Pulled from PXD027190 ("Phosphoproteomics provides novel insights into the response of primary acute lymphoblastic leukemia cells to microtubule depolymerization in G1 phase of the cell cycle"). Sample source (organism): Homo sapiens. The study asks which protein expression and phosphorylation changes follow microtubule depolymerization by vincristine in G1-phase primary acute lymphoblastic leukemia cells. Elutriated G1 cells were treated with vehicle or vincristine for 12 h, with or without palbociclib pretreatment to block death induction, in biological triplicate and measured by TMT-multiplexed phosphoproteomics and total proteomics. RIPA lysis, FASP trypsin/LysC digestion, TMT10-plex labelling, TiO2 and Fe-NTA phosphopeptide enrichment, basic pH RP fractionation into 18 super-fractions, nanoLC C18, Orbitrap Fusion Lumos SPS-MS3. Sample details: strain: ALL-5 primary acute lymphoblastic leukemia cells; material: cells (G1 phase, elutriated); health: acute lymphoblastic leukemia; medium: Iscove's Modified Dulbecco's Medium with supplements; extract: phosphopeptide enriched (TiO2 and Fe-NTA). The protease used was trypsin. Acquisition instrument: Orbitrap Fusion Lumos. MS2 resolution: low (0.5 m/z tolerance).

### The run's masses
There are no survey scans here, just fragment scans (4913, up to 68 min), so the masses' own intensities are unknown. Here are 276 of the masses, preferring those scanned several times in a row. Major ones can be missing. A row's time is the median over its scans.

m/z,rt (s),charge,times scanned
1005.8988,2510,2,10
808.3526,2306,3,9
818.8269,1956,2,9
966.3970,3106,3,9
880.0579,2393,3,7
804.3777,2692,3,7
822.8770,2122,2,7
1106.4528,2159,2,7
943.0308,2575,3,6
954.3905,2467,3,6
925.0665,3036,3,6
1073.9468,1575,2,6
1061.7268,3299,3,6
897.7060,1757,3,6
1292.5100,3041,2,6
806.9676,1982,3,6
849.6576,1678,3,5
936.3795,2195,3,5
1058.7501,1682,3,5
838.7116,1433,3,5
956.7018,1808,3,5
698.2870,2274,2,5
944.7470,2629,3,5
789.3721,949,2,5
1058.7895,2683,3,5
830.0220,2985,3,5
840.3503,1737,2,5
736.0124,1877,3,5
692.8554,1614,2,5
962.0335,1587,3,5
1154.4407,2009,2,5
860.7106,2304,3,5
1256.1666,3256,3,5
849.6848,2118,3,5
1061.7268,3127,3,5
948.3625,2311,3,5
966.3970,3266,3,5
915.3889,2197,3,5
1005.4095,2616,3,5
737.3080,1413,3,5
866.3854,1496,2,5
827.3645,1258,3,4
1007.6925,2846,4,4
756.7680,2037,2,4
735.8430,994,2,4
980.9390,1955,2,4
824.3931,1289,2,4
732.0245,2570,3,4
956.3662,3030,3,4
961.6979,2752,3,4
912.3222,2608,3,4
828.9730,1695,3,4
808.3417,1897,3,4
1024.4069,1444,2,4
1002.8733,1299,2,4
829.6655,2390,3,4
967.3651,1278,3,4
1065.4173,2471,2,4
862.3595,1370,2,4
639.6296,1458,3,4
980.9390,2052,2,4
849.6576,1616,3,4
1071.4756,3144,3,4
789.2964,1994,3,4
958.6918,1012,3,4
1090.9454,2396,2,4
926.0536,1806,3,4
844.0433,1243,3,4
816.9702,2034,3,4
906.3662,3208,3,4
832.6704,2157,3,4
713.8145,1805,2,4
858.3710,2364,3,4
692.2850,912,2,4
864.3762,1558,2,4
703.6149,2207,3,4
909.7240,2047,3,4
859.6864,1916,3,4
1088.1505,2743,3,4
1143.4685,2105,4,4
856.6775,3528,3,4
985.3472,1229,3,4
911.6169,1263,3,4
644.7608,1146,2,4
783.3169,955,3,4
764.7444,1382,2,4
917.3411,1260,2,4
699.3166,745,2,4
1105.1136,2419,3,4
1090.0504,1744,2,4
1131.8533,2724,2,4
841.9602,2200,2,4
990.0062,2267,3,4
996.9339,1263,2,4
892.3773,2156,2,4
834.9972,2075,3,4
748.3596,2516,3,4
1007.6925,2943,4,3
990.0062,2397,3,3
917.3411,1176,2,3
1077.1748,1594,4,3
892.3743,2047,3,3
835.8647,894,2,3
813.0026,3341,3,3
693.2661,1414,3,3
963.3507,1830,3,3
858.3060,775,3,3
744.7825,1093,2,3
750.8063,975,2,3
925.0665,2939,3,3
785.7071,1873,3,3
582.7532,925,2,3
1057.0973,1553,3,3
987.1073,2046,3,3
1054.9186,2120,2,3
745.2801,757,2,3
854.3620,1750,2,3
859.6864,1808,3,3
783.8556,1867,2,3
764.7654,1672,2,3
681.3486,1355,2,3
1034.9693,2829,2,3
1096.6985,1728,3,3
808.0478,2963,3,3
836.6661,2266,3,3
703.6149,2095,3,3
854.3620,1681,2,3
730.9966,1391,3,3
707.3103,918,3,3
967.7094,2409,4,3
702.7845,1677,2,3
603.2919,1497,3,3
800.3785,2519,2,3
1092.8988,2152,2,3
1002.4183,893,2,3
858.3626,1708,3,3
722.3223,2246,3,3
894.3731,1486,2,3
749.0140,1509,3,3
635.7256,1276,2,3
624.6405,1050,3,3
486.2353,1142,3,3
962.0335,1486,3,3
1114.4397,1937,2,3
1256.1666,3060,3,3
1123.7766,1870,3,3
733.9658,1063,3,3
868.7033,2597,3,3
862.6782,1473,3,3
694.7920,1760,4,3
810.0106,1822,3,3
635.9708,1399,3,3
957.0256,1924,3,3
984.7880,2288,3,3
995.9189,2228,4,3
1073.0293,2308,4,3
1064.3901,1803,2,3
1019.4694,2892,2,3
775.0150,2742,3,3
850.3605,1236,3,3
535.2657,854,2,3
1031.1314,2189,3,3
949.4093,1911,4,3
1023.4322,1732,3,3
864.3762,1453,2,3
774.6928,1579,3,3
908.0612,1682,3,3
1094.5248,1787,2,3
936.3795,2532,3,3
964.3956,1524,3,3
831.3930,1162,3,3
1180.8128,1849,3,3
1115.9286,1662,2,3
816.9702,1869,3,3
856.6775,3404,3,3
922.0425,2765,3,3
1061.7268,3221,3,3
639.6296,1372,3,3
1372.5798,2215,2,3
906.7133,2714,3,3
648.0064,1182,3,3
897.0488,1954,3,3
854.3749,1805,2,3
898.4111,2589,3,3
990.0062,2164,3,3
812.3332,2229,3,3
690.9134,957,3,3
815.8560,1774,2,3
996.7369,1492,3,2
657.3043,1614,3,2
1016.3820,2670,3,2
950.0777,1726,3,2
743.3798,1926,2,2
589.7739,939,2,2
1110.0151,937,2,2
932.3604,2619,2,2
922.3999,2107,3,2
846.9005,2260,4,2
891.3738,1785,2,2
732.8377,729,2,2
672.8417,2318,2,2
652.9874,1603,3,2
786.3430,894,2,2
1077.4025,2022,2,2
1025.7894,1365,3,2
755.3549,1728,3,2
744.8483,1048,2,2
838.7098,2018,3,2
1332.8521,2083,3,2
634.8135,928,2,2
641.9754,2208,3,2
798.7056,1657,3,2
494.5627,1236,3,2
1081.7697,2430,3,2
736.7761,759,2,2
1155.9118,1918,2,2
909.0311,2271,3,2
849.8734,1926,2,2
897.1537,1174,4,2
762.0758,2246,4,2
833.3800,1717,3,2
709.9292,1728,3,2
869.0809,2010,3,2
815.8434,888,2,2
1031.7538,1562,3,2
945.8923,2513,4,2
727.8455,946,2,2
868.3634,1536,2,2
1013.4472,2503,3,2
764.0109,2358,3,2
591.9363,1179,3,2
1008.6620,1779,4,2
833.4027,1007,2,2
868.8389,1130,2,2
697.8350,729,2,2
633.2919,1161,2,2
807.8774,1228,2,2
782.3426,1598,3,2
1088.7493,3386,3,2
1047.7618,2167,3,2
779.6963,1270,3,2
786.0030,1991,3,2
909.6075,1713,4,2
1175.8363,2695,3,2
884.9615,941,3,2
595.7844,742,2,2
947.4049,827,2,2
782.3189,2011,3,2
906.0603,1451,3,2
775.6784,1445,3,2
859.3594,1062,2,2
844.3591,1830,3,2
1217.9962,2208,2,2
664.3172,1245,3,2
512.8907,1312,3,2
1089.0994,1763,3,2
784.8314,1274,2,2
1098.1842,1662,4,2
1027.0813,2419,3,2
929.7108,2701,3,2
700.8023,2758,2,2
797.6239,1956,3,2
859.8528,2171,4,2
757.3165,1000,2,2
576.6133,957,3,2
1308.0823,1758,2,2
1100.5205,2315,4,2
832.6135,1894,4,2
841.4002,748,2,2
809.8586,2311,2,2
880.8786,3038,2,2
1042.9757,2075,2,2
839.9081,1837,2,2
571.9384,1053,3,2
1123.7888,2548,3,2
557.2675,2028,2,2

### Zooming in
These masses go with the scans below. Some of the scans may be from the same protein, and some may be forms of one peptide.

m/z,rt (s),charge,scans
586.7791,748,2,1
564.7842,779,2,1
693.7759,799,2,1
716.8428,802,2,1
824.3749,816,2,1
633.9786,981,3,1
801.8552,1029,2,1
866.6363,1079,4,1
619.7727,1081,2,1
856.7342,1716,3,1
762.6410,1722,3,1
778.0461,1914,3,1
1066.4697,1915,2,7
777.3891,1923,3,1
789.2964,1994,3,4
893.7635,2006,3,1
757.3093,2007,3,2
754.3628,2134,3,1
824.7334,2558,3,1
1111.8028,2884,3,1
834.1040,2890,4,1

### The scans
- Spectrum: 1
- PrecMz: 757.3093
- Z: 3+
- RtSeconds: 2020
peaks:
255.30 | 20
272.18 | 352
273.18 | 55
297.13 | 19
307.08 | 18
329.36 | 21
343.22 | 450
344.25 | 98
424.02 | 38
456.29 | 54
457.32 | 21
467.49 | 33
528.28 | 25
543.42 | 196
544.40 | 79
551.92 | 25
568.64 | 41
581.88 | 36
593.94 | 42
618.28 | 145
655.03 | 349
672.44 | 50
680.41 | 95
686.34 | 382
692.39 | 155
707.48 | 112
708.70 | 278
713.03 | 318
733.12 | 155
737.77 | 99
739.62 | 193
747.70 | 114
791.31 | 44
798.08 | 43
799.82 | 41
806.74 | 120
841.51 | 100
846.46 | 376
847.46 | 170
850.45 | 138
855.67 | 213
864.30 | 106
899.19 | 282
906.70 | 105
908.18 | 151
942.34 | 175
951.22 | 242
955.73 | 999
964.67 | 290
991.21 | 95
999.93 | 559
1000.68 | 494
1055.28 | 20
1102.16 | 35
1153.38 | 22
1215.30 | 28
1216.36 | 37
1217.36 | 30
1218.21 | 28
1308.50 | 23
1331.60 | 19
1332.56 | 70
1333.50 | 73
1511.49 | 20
Peak identities:
y2 +PR 272.18
y3 +A 343.22
y4 +L 456.29
y5 +S 543.42
y6 +E 672.44
y9++ +S[Phospho]ES 528.28
y12++ +SS[Phospho]D 713.03
y16++ 955.73
b5 846.46
b10 1511.49
b11++ +S 799.82
b12++ +E 864.30
b13++ +S 908.18
b14++ +L 964.67
b15++ +A 999.93
y16-H3PO4++ 906.70
b10-H3PO4++ 707.48
b15-H3PO4++ 951.22
y5 13C 544.40
b5 13C 847.46
Ranking:
1. [TMT6plex]-MNEEISS[Phospho]DS[Phospho]ESESLAPR, low, 45%
2. [TMT6plex]-MNEEISS[Phospho]DSES[Phospho]ESLAPR, very low, 20%
3. [TMT6plex]-MNEEIS[Phospho]SDS[Phospho]ESESLAPR, very low, 20%
4. [TMT6plex]-MNEEIS[Phospho]SDSES[Phospho]ESLAPR, very low, 5%

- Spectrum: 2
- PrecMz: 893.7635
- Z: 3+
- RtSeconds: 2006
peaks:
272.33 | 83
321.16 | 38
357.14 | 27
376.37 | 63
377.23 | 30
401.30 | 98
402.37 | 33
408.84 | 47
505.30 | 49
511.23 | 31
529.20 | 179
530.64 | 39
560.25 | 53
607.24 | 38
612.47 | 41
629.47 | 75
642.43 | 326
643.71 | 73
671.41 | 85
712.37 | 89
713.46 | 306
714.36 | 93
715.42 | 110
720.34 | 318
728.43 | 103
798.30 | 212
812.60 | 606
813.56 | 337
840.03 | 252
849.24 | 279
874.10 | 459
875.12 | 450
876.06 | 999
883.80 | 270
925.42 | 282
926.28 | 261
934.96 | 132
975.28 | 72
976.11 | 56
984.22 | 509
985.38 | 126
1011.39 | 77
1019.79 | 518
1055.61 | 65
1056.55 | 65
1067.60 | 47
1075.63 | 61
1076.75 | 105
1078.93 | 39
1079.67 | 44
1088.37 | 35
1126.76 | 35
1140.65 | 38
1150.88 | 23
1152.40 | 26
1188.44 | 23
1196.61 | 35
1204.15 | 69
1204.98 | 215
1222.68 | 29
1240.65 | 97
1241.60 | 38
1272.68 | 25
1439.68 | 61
Peak identities:
y2 +PR 272.33
y3 +E 401.30
y4 +Q 529.20
y5 +L 642.43
y6 +A 713.46
y7 +V 812.60
y8 +A 883.80
y10 +AT 1055.61
y11 +A 1126.76
y12 +N 1240.65
b4 560.25
b11 1439.68
b11++ 720.34
b17++ 984.22
b18++ +A 1019.79
b21++ +LQE 1204.98
y4-H2O 511.23
y12-H2O 1222.68
b5-H3PO4 629.47
b11-H3PO4++ 671.41
b12-H3PO4++ 728.43
b16-H2O++ 925.42
b22-H3PO4++ 1204.15
y3 13C 402.37
y6 13C 714.36
y7 13C 813.56
y12 13C 1241.60
Ranking:
1. [TMT6plex]-ASTAS[Phospho]PC[Carbamidomethyl]NNNINAATAVALQEPR, high, 98%

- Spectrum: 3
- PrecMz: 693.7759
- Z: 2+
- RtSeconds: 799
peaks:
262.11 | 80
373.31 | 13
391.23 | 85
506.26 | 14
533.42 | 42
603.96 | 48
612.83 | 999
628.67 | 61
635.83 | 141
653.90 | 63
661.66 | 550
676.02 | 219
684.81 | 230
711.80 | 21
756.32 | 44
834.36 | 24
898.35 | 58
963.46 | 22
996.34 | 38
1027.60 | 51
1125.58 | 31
Peak identities:
y2 +SR 262.11
y3 +E 391.23
y4 +D 506.26
y6 +YS 756.32
b6 996.34
b7 +E 1125.58
y3-H2O 373.31
b3-H3PO4 533.42
b6-H3PO4 898.35
b7-H3PO4 1027.60
parent-H2O++ 684.81
Ranking:
1. [TMT6plex]-SM[Oxidation]S[Phospho]YSDESR, low, 60%
2. [TMT6plex]-S[Phospho]M[Oxidation]SYSDESR, very low, 35%

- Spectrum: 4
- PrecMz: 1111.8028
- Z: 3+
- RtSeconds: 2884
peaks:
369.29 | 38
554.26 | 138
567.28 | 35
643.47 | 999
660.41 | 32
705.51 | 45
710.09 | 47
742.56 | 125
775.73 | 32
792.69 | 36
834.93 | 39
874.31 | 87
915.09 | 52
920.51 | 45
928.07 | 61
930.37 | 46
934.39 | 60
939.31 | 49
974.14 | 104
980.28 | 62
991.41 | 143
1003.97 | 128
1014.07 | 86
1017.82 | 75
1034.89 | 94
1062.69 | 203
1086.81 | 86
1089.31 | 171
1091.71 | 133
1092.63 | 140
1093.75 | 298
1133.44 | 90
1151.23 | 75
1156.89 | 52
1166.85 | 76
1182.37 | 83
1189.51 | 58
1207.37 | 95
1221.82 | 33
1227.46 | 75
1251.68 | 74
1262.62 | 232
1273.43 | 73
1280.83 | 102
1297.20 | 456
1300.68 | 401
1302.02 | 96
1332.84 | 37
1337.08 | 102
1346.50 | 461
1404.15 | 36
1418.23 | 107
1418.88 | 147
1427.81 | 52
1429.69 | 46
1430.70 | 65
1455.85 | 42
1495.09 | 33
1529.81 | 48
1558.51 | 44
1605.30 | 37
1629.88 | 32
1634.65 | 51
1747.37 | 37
Peak identities:
y7 643.47
y8 +V 742.56
b4 705.51
b6 +SQ 920.51
b7 +A 991.41
b8 +A 1062.69
b9 +A 1133.44
b10 +E 1262.62
b12 +GV 1418.88
b14 +SE 1634.65
b15++ +L 874.31
b23++ 1346.50
b23-H2O++ 1337.08
Ranking:
1. [TMT6plex]-SDSWSQAAAEGVSELAESDS[Phospho]DC[Carbamidomethyl]VPAEAGQA, low, 50%
2. [TMT6plex]-SDSWSQAAAEGVSELAES[Phospho]DSDC[Carbamidomethyl]VPAEAGQA, low, 40%

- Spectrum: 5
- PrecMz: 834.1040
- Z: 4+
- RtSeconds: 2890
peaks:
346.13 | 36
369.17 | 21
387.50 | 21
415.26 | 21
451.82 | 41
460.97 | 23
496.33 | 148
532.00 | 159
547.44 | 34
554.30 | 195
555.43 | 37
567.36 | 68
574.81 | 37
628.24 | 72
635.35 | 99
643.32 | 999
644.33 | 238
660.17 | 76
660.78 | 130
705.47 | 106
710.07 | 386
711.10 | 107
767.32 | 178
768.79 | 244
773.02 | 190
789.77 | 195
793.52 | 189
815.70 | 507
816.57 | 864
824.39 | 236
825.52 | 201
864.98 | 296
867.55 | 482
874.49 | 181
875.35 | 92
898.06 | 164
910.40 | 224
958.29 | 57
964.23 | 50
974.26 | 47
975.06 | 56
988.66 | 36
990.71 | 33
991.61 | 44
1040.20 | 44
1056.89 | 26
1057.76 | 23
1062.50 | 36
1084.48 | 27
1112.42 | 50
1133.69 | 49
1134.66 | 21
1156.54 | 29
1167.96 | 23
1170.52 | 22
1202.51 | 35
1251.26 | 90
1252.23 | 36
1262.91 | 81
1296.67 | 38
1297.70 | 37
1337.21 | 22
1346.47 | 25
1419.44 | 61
Peak identities:
y4 346.13
y7 +PAE 643.32
b4 705.47
b7 +SQA 991.61
b7++ 496.33
b8 +A 1062.50
b8++ 532.00
b9 +A 1133.69
b12++ +EGV 710.07
b15++ +SEL 874.49
b16++ +A 910.40
b22++ 1296.67
y12-NH3 1202.51
b23-H2O++ 1337.21
y7 13C 644.33
b9 13C 1134.66
Ranking:
1. [TMT6plex]-SDSWSQAAAEGVSELAES[Phospho]DSDC[Carbamidomethyl]VPAEAGQA, very low, 30%
2. [TMT6plex]-SDSWSQAAAEGVSELAESDS[Phospho]DC[Carbamidomethyl]VPAEAGQA, very low, 25%
3. another sequence or form, low, 45%

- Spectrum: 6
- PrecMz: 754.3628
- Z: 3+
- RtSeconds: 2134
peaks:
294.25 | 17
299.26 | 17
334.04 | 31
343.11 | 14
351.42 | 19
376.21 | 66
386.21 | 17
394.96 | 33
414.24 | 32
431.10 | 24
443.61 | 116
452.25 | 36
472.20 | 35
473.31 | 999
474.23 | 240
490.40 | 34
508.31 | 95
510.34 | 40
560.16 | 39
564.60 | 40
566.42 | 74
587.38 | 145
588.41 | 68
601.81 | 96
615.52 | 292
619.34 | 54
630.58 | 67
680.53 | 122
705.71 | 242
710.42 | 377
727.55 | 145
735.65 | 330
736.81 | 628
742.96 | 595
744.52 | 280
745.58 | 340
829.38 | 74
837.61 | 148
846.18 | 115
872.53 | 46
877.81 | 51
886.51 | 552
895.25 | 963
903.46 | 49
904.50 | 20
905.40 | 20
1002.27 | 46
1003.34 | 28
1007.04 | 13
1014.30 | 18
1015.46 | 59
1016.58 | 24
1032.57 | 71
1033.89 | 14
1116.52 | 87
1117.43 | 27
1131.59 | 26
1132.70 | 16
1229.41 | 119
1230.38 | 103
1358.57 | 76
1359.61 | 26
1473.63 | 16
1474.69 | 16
Peak identities:
y1 +K[TMT6plex] 376.21
y2 +P 473.31
y3 +N 587.38
y5++ +SN 394.96
y6 +D 903.46
y6++ 452.25
y7 +E 1032.57
y13++ 886.51
b2 +[TMT6plex]-LF 490.40
b3 +E 619.34
b7 1116.52
b8 +I 1229.41
b8++ 615.52
b9 +E 1358.57
b10 +D 1473.63
b13++ +SNN 895.25
y7-NH3 1015.46
b8-H3PO4 1131.59
b8-H3PO4++ 566.42
b13-H3PO4++ 846.18
y13-H3PO4++ or b12++ 837.61
y2 13C 474.23
y3 13C 588.41
y7-NH3 13C 1016.58
b7 13C 1117.43
b8-H3PO4 13C 1132.70
b8 13C 1230.38
b9 13C 1359.61
b10 13C 1474.69
Ranking:
1. [TMT6plex]-LFES[Phospho]SENIEDSNNPK[TMT6plex], medium, 70%
2. [TMT6plex]-LFESS[Phospho]ENIEDSNNPK[TMT6plex], very low, 30%

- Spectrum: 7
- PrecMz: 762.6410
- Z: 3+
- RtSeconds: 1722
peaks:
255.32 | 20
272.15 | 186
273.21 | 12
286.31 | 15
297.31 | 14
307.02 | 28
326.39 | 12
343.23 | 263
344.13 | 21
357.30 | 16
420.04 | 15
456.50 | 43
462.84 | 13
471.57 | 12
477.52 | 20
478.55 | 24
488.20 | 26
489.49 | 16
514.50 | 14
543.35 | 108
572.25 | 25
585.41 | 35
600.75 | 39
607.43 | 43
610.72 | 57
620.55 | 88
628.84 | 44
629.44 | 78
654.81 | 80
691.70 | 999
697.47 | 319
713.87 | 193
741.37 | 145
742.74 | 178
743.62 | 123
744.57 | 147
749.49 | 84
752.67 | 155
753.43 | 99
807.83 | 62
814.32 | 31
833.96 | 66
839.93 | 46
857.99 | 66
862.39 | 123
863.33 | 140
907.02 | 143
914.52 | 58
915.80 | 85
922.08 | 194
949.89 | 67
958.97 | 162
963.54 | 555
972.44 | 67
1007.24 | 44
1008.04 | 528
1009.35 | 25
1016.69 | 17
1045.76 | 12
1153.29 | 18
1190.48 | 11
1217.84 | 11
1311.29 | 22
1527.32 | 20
Peak identities:
y2 +PR 272.15
y3 +A 343.23
y4 +L 456.50
y5 +S 543.35
y14++ 833.96
b4 749.49
b5 +I 862.39
b11++ 807.83
b13++ +ES 915.80
b14++ +L 972.44
b15++ +A 1008.04
y7-H3PO4 741.37
b8-H2O++ 607.43
b9-H3PO4++ 610.72
b12-H2O++ 863.33
b14-H2O++ 963.54
b15-H3PO4++ 958.97
y11-H3PO4++ or b3 620.55
Ranking:
1. [TMT6plex]-M[Oxidation]NEEISS[Phospho]DSES[Phospho]ESLAPR, low, 40%
2. [TMT6plex]-M[Oxidation]NEEIS[Phospho]SDSES[Phospho]ESLAPR, very low, 25%
3. [TMT6plex]-M[Oxidation]NEEISSDS[Phospho]ES[Phospho]ESLAPR, very low, 20%
4. [TMT6plex]-M[Oxidation]NEEIS[Phospho]S[Phospho]DSESESLAPR, very low, 5%

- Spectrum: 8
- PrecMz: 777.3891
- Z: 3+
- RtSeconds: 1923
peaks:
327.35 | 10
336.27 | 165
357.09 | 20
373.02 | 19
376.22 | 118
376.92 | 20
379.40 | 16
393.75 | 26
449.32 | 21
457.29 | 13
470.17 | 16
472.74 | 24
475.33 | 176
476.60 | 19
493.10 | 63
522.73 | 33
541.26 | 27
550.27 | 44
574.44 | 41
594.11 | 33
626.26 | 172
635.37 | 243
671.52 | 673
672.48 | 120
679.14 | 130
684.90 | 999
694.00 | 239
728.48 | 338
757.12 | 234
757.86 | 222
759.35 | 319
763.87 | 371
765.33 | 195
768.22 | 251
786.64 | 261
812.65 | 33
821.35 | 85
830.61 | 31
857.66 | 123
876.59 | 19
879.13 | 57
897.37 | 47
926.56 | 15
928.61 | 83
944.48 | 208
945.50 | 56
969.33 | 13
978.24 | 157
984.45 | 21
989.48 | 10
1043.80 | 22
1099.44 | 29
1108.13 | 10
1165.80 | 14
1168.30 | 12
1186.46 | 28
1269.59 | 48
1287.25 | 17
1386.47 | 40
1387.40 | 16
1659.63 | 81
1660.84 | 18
Peak identities:
y1 +K[TMT6plex] 376.22
y2 +V 475.33
y3 +V 574.44
y4 +P 671.52
y4++ 336.27
y5 +D 786.64
y5++ 393.75
y6 +A 857.66
y7 +S 944.48
y7++ 472.74
y8 +V 1043.80
b6 897.37
b6++ 449.32
b7 +S 984.45
b8 +D 1099.44
b8++ 550.27
b9 +S 1186.46
b11 +TV 1386.47
b11++ 694.00
b14 +SAD 1659.63
b16++ +PV 928.61
b17++ +V 978.24
b10-H2O 1269.59
b10-H2O++ 635.37
b11-H2O++ 684.90
b12-H2O++ 728.48
b13-H2O++ 763.87
b14-H2O++ 821.35
y13-H2O++ or y13-NH3++ 765.33
y4 13C 672.48
y7 13C 945.50
b11 13C 1387.40
Ranking:
1. [TMT6plex]-TS[Phospho]NGDLSDSTVSADPVVK[TMT6plex], medium, 80%
2. [TMT6plex]-T[Phospho]SNGDLSDSTVSADPVVK[TMT6plex], very low, 15%

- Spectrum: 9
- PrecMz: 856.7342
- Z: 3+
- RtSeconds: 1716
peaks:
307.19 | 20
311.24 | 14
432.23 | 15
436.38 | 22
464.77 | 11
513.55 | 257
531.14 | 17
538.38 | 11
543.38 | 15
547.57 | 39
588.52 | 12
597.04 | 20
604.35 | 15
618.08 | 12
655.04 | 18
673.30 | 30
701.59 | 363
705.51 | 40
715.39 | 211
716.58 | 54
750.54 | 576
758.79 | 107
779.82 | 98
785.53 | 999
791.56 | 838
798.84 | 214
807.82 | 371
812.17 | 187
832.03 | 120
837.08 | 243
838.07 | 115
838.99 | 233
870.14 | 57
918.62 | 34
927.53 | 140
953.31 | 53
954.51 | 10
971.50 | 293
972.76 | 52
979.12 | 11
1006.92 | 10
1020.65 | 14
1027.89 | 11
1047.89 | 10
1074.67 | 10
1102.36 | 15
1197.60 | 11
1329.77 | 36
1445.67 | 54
Peak identities:
y6 715.39
y7++ +R 436.38
y9++ +PG 513.55
y10++ +S[Phospho] 597.04
y13++ +PPL 750.54
b15++ 927.53
b8-H3PO4 971.50
b12-H3PO4 1445.67
b13-H2O++ 812.17
b15-H2O++ 918.62
y13-H3PO4++ or y12++ 701.59
y6 13C 716.58
Ranking:
1. [TMT6plex]-ELAGNTSS[Phospho]PPLS[Phospho]PGRPSPMQR, medium, 65%
2. [TMT6plex]-ELAGNT[Phospho]SSPPLS[Phospho]PGRPSPMQR, very low, 20%
3. [TMT6plex]-ELAGNTS[Phospho]SPPLS[Phospho]PGRPSPMQR, very low, 15%

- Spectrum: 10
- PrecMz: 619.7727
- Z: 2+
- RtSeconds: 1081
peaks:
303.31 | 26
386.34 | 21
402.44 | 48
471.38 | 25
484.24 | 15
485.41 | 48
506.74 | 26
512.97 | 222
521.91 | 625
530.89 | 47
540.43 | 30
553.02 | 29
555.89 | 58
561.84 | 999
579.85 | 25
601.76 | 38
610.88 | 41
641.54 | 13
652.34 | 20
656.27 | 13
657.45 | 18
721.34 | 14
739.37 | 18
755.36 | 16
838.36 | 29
Peak identities:
y3 +GAR 303.31
b2 +[TMT6plex]-SS[Phospho] 484.24
y5-H3PO4 471.38
y7-H3PO4 657.45
b2-H3PO4 386.34
b3-H3PO4 485.41
b4-H2O 652.34
b5-H3PO4 739.37
b6-H3PO4 838.36
parent-H2O++ 610.88
Ranking:
1. [TMT6plex]-SS[Phospho]VSS[Phospho]VGAR, very low, 30%
2. [TMT6plex]-S[Phospho]SVSS[Phospho]VGAR, very low, 20%
3. [TMT6plex]-SS[Phospho]VS[Phospho]SVGAR, very low, 20%
4. [TMT6plex]-S[Phospho]SVS[Phospho]SVGAR, very low, 15%

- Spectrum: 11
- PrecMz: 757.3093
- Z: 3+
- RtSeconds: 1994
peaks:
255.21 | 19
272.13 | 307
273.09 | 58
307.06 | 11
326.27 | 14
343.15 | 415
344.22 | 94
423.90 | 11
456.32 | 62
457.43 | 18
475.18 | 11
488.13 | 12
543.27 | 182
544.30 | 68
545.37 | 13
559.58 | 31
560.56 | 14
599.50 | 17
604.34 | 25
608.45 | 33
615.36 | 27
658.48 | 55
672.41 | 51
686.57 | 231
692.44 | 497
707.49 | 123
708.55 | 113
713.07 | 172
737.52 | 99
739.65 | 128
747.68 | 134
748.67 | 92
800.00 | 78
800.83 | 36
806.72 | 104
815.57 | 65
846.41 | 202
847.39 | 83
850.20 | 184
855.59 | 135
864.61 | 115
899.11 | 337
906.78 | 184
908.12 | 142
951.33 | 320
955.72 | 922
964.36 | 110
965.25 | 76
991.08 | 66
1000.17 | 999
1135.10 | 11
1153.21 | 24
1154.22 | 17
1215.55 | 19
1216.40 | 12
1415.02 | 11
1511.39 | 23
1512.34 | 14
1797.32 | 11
Peak identities:
y2 +PR 272.13
y3 +A 343.15
y4 +L 456.32
y5 +S 543.27
y6 +E 672.41
y12++ 713.07
y16++ 955.72
b2 +[TMT6plex]-MN 475.18
b3 +E 604.34
b5 +EI 846.41
b8 +SS[Phospho]D 1215.55
b8++ 608.45
b10 +S[Phospho]E 1511.39
b11++ +S 800.00
b12++ +E 864.61
b13++ +S 908.12
b14++ +L 964.36
b15++ +A 1000.17
y16-H3PO4++ 906.78
b8-H3PO4++ 559.58
b10-H3PO4++ 707.49
b12-H3PO4++ 815.57
b12-H2O++ 855.59
b13-H2O++ 899.11
b15-H3PO4++ 951.33
b15-H2O++ 991.08
b10-H2O++ or b10-NH3++ 747.68
y4 13C 457.43
y5 13C 544.30
b5 13C 847.39
b8 13C 1216.40
b10 13C 1512.34
Ranking:
1. [TMT6plex]-MNEEISS[Phospho]DS[Phospho]ESESLAPR, low, 40%
2. [TMT6plex]-MNEEIS[Phospho]SDS[Phospho]ESESLAPR, very low, 35%
3. [TMT6plex]-MNEEISS[Phospho]DSES[Phospho]ESLAPR, very low, 10%
4. [TMT6plex]-MNEEIS[Phospho]S[Phospho]DSESESLAPR, very low, 5%

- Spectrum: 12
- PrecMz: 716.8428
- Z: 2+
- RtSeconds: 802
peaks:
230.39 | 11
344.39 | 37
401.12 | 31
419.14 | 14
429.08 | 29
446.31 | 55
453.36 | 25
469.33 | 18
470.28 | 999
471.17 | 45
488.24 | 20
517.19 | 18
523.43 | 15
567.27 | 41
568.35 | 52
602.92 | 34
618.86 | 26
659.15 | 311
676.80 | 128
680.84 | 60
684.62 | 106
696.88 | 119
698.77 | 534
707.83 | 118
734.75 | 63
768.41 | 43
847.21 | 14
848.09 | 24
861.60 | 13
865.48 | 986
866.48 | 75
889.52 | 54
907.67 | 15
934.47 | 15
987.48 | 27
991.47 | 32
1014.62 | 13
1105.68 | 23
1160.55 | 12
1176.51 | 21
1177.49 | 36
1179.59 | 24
Peak identities:
y4 446.31
y8 768.41
y9 +P 865.48
b1 +[TMT6plex]-N 344.39
b2 +G 401.12
b3 +S[Phospho] 568.35
b8 987.48
y10-H3PO4 934.47
y11-H3PO4 991.47
b3-H3PO4 470.28
b4-H3PO4 567.27
b8-H3PO4 889.52
b11-H3PO4 1160.55
parent-H2O++ 707.83
b3-H3PO4 13C 471.17
y9 13C 866.48
Ranking:
1. [TMT6plex]-NGS[Phospho]PPPGAPSSR, high, 99%

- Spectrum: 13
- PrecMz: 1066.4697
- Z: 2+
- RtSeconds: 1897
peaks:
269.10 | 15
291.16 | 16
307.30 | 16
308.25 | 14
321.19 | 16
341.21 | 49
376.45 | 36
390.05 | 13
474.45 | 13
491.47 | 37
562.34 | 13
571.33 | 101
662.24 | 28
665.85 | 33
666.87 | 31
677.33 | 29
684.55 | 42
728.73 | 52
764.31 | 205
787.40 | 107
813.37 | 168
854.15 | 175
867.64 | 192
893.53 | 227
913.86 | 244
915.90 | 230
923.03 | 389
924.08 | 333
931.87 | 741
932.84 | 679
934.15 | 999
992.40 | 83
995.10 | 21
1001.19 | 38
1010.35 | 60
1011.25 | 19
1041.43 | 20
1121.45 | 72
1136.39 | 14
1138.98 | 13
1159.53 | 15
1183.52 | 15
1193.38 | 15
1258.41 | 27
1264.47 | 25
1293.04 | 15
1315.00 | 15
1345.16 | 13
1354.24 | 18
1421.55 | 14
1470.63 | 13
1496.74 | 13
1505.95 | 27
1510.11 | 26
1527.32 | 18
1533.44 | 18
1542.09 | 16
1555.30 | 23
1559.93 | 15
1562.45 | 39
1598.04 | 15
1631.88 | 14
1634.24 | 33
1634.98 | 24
Peak identities:
y5 764.31
y7 +LG 934.15
Ranking:
1. [TMT6plex]-DC[Carbamidomethyl]GAT[Phospho]WVVLGHS[Phospho]ERR, very low, 30%
2. another sequence or form, medium, 70%

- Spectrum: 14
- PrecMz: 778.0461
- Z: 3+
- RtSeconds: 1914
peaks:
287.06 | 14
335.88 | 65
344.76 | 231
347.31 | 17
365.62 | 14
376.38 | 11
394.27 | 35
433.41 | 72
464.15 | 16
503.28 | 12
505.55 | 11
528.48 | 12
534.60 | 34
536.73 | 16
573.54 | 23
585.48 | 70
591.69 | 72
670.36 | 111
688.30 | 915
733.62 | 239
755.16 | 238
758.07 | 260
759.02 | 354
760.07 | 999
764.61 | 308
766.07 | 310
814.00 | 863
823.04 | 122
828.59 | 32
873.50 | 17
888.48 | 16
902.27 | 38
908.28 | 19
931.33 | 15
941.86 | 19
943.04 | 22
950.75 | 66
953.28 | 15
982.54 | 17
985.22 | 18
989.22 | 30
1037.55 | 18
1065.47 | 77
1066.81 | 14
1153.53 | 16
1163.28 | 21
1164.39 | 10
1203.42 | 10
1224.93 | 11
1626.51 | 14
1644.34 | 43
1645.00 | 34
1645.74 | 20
Peak identities:
y2 +GK[TMT6plex] 433.41
y3 +T 534.60
y4 +G 591.69
y5 +P 688.30
y5++ 344.76
y6++ +V 394.27
y10++ 585.48
y12++ +DT[Phospho] 733.62
b13 1645.00
b16++ +PGT 950.75
y4-H2O 573.54
y13-H2O++ 760.07
b8-H3PO4 1065.47
b10-H2O++ 670.36
b12-H2O++ 764.61
b13-H2O++ 814.00
Ranking:
1. [TMT6plex]-NLATS[Phospho]ADT[Phospho]PPSTVPGTGK[TMT6plex], medium, 70%
2. [TMT6plex]-NLAT[Phospho]SADT[Phospho]PPSTVPGTGK[TMT6plex], very low, 25%

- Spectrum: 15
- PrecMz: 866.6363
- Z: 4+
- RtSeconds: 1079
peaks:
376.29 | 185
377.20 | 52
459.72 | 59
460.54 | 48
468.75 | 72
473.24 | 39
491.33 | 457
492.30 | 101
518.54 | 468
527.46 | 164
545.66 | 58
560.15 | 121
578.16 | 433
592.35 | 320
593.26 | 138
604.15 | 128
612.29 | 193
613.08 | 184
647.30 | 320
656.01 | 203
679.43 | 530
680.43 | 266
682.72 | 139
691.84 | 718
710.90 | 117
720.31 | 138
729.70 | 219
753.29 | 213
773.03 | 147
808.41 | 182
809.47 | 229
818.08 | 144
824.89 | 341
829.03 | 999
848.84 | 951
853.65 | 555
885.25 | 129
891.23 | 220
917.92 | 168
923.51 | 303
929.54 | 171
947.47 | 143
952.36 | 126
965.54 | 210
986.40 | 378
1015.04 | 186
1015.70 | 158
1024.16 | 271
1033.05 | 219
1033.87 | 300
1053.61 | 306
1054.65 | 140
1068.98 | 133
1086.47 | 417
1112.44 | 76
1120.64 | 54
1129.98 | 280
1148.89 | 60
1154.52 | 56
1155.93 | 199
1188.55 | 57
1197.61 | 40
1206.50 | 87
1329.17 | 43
Peak identities:
y1 +K[TMT6plex] 376.29
y5 808.41
y10++ 647.30
y17++ 1033.05
y19++ +SA 1112.44
y20++ +S 1155.93
b9 1053.61
b9++ 527.46
b10 +T 1154.52
b20++ 1086.47
y9-H2O 1188.55
y17-H2O++ 1024.16
b21-H2O++ 1120.64
y2 or b3 491.33
y3 or b4 592.35
y4 or b5 679.43
y9 or y21++ 1206.50
y1 13C 377.20
b9 13C 1054.65
Ranking:
1. [TMT6plex]-SSSTSSSTVTSSAGSEQQNQSSS[Phospho]GSESTDK[TMT6plex], low, 55%
2. [TMT6plex]-SSSTSSSTVTSSAGSEQQNQSS[Phospho]SGSESTDK[TMT6plex], very low, 20%
3. [TMT6plex]-SSSTSSSTVTSSAGSEQQNQSSSGS[Phospho]ESTDK[TMT6plex], very low, 10%

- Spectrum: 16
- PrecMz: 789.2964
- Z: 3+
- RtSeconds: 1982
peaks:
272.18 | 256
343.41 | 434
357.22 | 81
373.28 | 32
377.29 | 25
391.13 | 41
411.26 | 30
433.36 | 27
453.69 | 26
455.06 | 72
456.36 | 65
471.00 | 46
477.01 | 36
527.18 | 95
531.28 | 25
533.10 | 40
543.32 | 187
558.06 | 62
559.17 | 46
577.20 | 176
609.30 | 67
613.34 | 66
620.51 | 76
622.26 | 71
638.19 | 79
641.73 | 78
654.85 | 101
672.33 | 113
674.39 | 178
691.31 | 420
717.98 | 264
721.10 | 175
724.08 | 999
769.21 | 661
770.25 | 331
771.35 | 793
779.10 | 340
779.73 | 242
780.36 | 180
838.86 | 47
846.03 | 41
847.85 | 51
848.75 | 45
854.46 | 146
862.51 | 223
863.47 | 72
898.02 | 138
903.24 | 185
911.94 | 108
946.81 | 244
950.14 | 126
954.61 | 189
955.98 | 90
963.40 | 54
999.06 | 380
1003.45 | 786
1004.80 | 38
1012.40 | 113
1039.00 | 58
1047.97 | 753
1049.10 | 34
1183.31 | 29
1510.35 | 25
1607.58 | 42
Peak identities: none
Ranking: not identified

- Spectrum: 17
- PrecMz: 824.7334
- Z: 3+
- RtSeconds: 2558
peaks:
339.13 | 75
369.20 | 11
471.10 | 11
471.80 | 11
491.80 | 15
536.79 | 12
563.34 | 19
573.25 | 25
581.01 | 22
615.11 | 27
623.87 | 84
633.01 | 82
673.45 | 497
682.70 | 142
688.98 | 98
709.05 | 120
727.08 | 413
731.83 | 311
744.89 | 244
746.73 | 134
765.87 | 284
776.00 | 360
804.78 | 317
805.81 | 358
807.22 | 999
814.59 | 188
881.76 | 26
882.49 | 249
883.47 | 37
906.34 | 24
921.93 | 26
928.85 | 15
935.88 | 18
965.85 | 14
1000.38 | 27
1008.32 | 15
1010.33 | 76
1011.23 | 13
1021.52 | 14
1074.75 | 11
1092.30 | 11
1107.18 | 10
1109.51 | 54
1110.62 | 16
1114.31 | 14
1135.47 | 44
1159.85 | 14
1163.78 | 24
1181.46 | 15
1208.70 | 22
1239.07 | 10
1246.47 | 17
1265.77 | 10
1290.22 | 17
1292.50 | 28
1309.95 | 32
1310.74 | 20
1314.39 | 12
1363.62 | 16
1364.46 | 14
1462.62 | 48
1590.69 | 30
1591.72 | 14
Peak identities:
y8 882.49
y9 +Q 1010.33
y10 +V 1109.51
y11 +V 1208.70
b8 1000.38
b9 +Y 1163.78
b10++ +T 633.01
b11++ +V 682.70
b12 +V 1462.62
b12++ 731.83
b13 +Q 1590.69
y12-NH3 1292.50
b10-H2O++ 623.87
b11-H2O++ 673.45
y8 13C 883.47
y9 13C 1011.23
b13 13C 1591.72
Ranking:
1. [TMT6plex]-QLSLGQGSYTVVQPGDS[Phospho]LEQG, fairly high, 90%

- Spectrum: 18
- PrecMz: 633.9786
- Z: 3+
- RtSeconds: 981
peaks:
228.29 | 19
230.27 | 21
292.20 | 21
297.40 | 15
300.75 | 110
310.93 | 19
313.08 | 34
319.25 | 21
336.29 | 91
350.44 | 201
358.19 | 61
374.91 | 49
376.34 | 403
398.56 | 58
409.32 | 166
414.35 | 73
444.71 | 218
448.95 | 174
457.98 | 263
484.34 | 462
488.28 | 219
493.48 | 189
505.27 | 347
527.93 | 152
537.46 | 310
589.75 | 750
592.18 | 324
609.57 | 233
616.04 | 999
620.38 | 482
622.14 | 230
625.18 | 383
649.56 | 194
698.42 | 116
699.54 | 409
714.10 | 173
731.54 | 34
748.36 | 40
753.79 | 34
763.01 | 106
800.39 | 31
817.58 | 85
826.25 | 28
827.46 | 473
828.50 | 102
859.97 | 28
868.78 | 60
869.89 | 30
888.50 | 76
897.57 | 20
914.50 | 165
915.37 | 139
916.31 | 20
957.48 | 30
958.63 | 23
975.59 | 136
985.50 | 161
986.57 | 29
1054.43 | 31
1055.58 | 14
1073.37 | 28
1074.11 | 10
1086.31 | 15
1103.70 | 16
Peak identities:
y1 +K[TMT6plex] 376.34
y2 +E 505.27
y3 +D 620.38
y4 +Q 748.36
y4++ 374.91
y5 +S[Phospho] 915.37
y7 +SA 1073.37
y7++ 537.46
b1 +[TMT6plex]-Q 358.19
b3++ +QN 300.75
b4 +V 699.54
b4++ 350.44
b5 +Q 827.46
b6 +S 914.50
b6++ 457.98
b7 +A 985.50
b7++ 493.48
b10++ +S[Phospho]QD 698.42
y5-H3PO4 817.58
y5-H3PO4++ 409.32
y6-H3PO4 888.50
y6-H3PO4++ 444.71
y7-H3PO4 975.59
y8-H3PO4 1103.70
b6-H2O++ 448.95
b7-H2O++ 484.34
b8-H3PO4++ 527.93
b10-H3PO4++ 649.56
b11-H3PO4++ 714.10
y2-NH3 or y7-H3PO4++ 488.28
b9-H3PO4++ or y8-H2O++ 592.18
b11++ or y11-H2O++ 763.01
b5 13C 828.50
y5 13C 916.31
Ranking:
1. [TMT6plex]-QQNVQSAS[Phospho]QDEK[TMT6plex], high, 98%

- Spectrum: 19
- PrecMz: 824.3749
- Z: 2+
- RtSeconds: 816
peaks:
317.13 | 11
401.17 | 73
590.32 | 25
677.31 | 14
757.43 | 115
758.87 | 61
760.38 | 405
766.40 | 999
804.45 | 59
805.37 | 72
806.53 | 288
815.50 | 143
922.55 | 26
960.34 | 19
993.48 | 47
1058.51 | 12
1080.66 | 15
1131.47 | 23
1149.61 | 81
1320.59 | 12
Peak identities:
y3 +PER 401.17
b1 +[TMT6plex]-S 317.13
b4 +SSV 590.32
b5 +S 677.31
b8 +SSA 922.55
b9 +A 993.48
b10 +S 1080.66
y10-H3PO4 960.34
b11-H3PO4 1149.61
parent-H2O++ 815.50
Ranking:
1. [TMT6plex]-SSSVSSSAASS[Phospho]PER, fairly high, 85%
2. another sequence or form, very low, 15%

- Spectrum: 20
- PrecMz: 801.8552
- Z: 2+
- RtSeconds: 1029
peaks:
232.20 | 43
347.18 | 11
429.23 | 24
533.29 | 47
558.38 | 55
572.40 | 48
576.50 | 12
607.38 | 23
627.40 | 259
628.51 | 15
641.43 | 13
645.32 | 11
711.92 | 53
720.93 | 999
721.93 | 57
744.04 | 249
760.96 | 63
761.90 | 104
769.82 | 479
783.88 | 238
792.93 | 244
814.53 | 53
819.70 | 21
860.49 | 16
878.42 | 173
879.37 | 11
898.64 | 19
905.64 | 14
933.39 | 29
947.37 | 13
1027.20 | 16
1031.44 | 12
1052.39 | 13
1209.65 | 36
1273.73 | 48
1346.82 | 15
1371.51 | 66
Peak identities:
y2 +GR 232.20
y3 +D 347.18
y5 +SV 533.29
y8 +PTM[Oxidation] 878.42
b4 558.38
b11 1371.51
y9-H3PO4 947.37
b5-H3PO4 627.40
b11-H3PO4 1273.73
parent-H2O++ 792.93
b5-H3PO4 13C 628.51
y8 13C 879.37
Ranking:
1. [TMT6plex]-AGAES[Phospho]PTM[Oxidation]SVDGR, fairly high, 95%

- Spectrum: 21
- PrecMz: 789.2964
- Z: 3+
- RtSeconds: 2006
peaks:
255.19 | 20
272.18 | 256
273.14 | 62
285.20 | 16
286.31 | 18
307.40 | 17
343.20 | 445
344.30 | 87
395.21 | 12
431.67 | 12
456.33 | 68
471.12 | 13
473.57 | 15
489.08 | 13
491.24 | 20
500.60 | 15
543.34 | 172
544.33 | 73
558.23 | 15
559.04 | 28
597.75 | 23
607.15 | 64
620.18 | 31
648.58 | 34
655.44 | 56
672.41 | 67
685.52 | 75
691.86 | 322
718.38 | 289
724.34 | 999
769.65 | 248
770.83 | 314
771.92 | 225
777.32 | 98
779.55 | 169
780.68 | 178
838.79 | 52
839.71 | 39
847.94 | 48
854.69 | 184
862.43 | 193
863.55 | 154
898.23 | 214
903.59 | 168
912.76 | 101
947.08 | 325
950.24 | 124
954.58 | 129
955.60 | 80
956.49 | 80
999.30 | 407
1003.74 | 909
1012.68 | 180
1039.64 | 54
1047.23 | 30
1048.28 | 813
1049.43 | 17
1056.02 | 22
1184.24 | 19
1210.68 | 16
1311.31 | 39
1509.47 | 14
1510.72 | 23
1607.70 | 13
Peak identities:
y2 +PR 272.18
y3 +A 343.20
y4 +L 456.33
y5 +S 543.34
y6 +E 672.41
b2 +[TMT6plex]-M[Oxidation]N 491.24
b5 +EEI 862.43
b8 +S[Phospho]S[Phospho]D 1311.31
b11++ +S[Phospho]ES 847.94
b12++ +E 912.76
b14++ +SL 1012.68
b15++ +A 1048.28
y2-NH3 255.19
y6-NH3 655.44
b8-H3PO4++ 607.15
b10-H3PO4 1509.47
b11-H2O++ 838.79
b12-H2O++ 903.59
b13-H2O++ 947.08
b14-H2O++ 1003.74
b15-H3PO4++ 999.30
y5 13C 544.33
Ranking:
1. [TMT6plex]-M[Oxidation]NEEIS[Phospho]S[Phospho]DS[Phospho]ESESLAPR, low, 40%
2. [TMT6plex]-M[Oxidation]NEEIS[Phospho]S[Phospho]DSES[Phospho]ESLAPR, low, 40%
3. [TMT6plex]-M[Oxidation]NEEISS[Phospho]DS[Phospho]ES[Phospho]ESLAPR, very low, 5%
4. [TMT6plex]-M[Oxidation]NEEIS[Phospho]SDS[Phospho]ES[Phospho]ESLAPR, very low, 5%

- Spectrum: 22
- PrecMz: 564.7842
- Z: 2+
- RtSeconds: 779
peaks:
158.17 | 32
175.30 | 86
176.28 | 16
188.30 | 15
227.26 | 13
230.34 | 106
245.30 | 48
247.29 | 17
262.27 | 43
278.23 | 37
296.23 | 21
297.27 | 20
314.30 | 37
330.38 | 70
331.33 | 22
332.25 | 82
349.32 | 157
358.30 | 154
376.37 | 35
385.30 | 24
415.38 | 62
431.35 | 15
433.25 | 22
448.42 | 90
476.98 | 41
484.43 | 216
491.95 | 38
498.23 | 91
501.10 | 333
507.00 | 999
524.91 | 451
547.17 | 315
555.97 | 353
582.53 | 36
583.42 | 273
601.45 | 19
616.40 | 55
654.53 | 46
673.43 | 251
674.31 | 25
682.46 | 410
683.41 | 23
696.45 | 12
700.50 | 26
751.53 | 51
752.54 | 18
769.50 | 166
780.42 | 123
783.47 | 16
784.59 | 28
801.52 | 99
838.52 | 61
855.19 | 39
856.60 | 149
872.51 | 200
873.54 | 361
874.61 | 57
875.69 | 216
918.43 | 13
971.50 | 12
Peak identities:
y1 +R 175.30
y2 +S 262.27
y3 +S 349.32
y4 +V 448.42
y5 +V 547.17
b1 +[TMT6plex]-Q 358.30
b2 +G 415.38
b3 +S[Phospho] 582.53
b5 +VV 780.42
y1-NH3 158.17
y2-NH3 245.30
y3-NH3 332.25
y6-H3PO4 616.40
y7-H3PO4 673.43
b3-H3PO4 484.43
b4-H3PO4 583.42
b5-H3PO4 682.46
b6-H3PO4 769.50
b7-H3PO4 856.60
a1 330.38
parent-H2O++ 555.97
y7-H3PO4 13C 674.31
b5-H3PO4 13C 683.41
Ranking:
1. [TMT6plex]-QGS[Phospho]VVSSR, high, 99%

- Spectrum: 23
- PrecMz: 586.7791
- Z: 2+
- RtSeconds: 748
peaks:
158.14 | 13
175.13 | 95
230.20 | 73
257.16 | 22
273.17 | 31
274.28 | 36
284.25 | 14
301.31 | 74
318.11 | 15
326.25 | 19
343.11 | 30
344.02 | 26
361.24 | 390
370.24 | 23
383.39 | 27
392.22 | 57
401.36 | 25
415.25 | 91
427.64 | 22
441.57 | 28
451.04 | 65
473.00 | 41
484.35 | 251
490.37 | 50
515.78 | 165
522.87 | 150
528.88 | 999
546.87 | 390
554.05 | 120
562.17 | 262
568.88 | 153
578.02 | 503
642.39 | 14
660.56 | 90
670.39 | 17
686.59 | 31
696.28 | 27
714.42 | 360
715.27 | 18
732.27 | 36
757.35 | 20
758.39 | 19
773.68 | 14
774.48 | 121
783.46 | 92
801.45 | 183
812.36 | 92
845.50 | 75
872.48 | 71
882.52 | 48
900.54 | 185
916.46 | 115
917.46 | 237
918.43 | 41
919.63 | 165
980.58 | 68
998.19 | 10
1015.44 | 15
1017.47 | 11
Peak identities:
y1 +R 175.13
y2 +V 274.28
y3 +S 361.24
y4 +E 490.37
y7 +NS[Phospho]T 872.48
b1 +[TMT6plex]-A 301.31
b2 +N 415.25
b5 +S[Phospho]TE 812.36
y2-NH3 257.16
y7-H3PO4 774.48
y7-H2O++ 427.64
b3-H3PO4 484.35
b5-H3PO4 714.42
b6-H3PO4 801.45
b7-H3PO4 900.54
b7-H2O 980.58
a1 273.17
parent-H2O++ 578.02
b5-H3PO4 13C 715.27
Ranking:
1. [TMT6plex]-ANS[Phospho]TESVR, fairly high, 95%

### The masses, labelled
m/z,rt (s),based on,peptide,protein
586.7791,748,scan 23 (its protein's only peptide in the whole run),[TMT6plex]-ANS[Phospho]TESVR,NEO1 (rests on one peptide)
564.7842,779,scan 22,[TMT6plex]-QGS[Phospho]VVSSR,FRMD8
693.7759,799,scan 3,[TMT6plex]-SM[Oxidation]S[Phospho]YSDESR (site uncertain),SMG1
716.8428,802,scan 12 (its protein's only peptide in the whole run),[TMT6plex]-NGS[Phospho]PPPGAPSSR,TSC22D4 (rests on one peptide)
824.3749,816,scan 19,[TMT6plex]-SSSVSSSAASS[Phospho]PER,PHIP
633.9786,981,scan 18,[TMT6plex]-QQNVQSAS[Phospho]QDEK[TMT6plex],WASHC4
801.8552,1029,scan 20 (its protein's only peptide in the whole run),[TMT6plex]-AGAES[Phospho]PTM[Oxidation]SVDGR,ZNF217 (rests on one peptide)
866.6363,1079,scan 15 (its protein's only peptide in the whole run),[TMT6plex]-SSSTSSSTVTSSAGSEQQNQSSS[Phospho]GSESTDK[TMT6plex] (site uncertain),RYBP (rests on one peptide)
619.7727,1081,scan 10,[TMT6plex]-SS[Phospho]VSS[Phospho]VGAR (site uncertain),FRMD8 (or a close relative)
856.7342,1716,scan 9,[TMT6plex]-ELAGNTSS[Phospho]PPLS[Phospho]PGRPSPMQR (site uncertain),BCL11A
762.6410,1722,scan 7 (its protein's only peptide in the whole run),[TMT6plex]-M[Oxidation]NEEISS[Phospho]DSES[Phospho]ESLAPR (site uncertain),RRP9 (rests on one peptide)
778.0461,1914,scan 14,[TMT6plex]-NLATS[Phospho]ADT[Phospho]PPSTVPGTGK[TMT6plex] (site uncertain),SMG1
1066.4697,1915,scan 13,[TMT6plex]-DC[Carbamidomethyl]GAT[Phospho]WVVLGHS[Phospho]ERR (only a guess),"TPI1, if the peptide is right"
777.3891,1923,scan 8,[TMT6plex]-TS[Phospho]NGDLSDSTVSADPVVK[TMT6plex] (site uncertain),WASHC4
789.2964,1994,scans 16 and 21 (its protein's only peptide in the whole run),[TMT6plex]-M[Oxidation]NEEIS[Phospho]S[Phospho]DS[Phospho]ESESLAPR (site uncertain),RRP9 (rests on one peptide)
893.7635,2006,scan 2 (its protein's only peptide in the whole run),[TMT6plex]-ASTAS[Phospho]PC[Carbamidomethyl]NNNINAATAVALQEPR,LARP4 (rests on one peptide)
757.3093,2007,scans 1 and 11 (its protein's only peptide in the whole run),[TMT6plex]-MNEEISS[Phospho]DS[Phospho]ESESLAPR (site uncertain),RRP9 (rests on one peptide)
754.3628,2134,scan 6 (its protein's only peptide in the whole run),[TMT6plex]-LFES[Phospho]SENIEDSNNPK[TMT6plex] (site uncertain),EVI2B (rests on one peptide)
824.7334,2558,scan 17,[TMT6plex]-QLSLGQGSYTVVQPGDS[Phospho]LEQG,FRMD8
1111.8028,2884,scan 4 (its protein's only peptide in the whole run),[TMT6plex]-SDSWSQAAAEGVSELAESDS[Phospho]DC[Carbamidomethyl]VPAEAGQA (site uncertain),ZHX2 (rests on one peptide)
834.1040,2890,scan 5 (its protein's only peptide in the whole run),[TMT6plex]-SDSWSQAAAEGVSELAES[Phospho]DSDC[Carbamidomethyl]VPAEAGQA (only a guess),"ZHX2, if the peptide is right (rests on one peptide)"

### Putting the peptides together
- Scans 3 and 14: 2 peptides of Serine/threonine-protein kinase SMG1 (SMG1, Q96Q15). These scans cover residues 140-148 and 3566-3583 of its 3661 residues.
- Scans 8 and 18: 2 peptides of WASH complex subunit 4 (WASHC4, Q2M389). These scans cover residues 1090-1101 and 1156-1173 of its 1173 residues.
- Scans 10, 17 and 22: 3 peptides of FERM domain-containing protein 8 (FRMD8, Q9BZ67). These scans cover residues 20-28, 406-413 and 444-464 of its 464 residues. 1 of the peptides could also come from a close relative.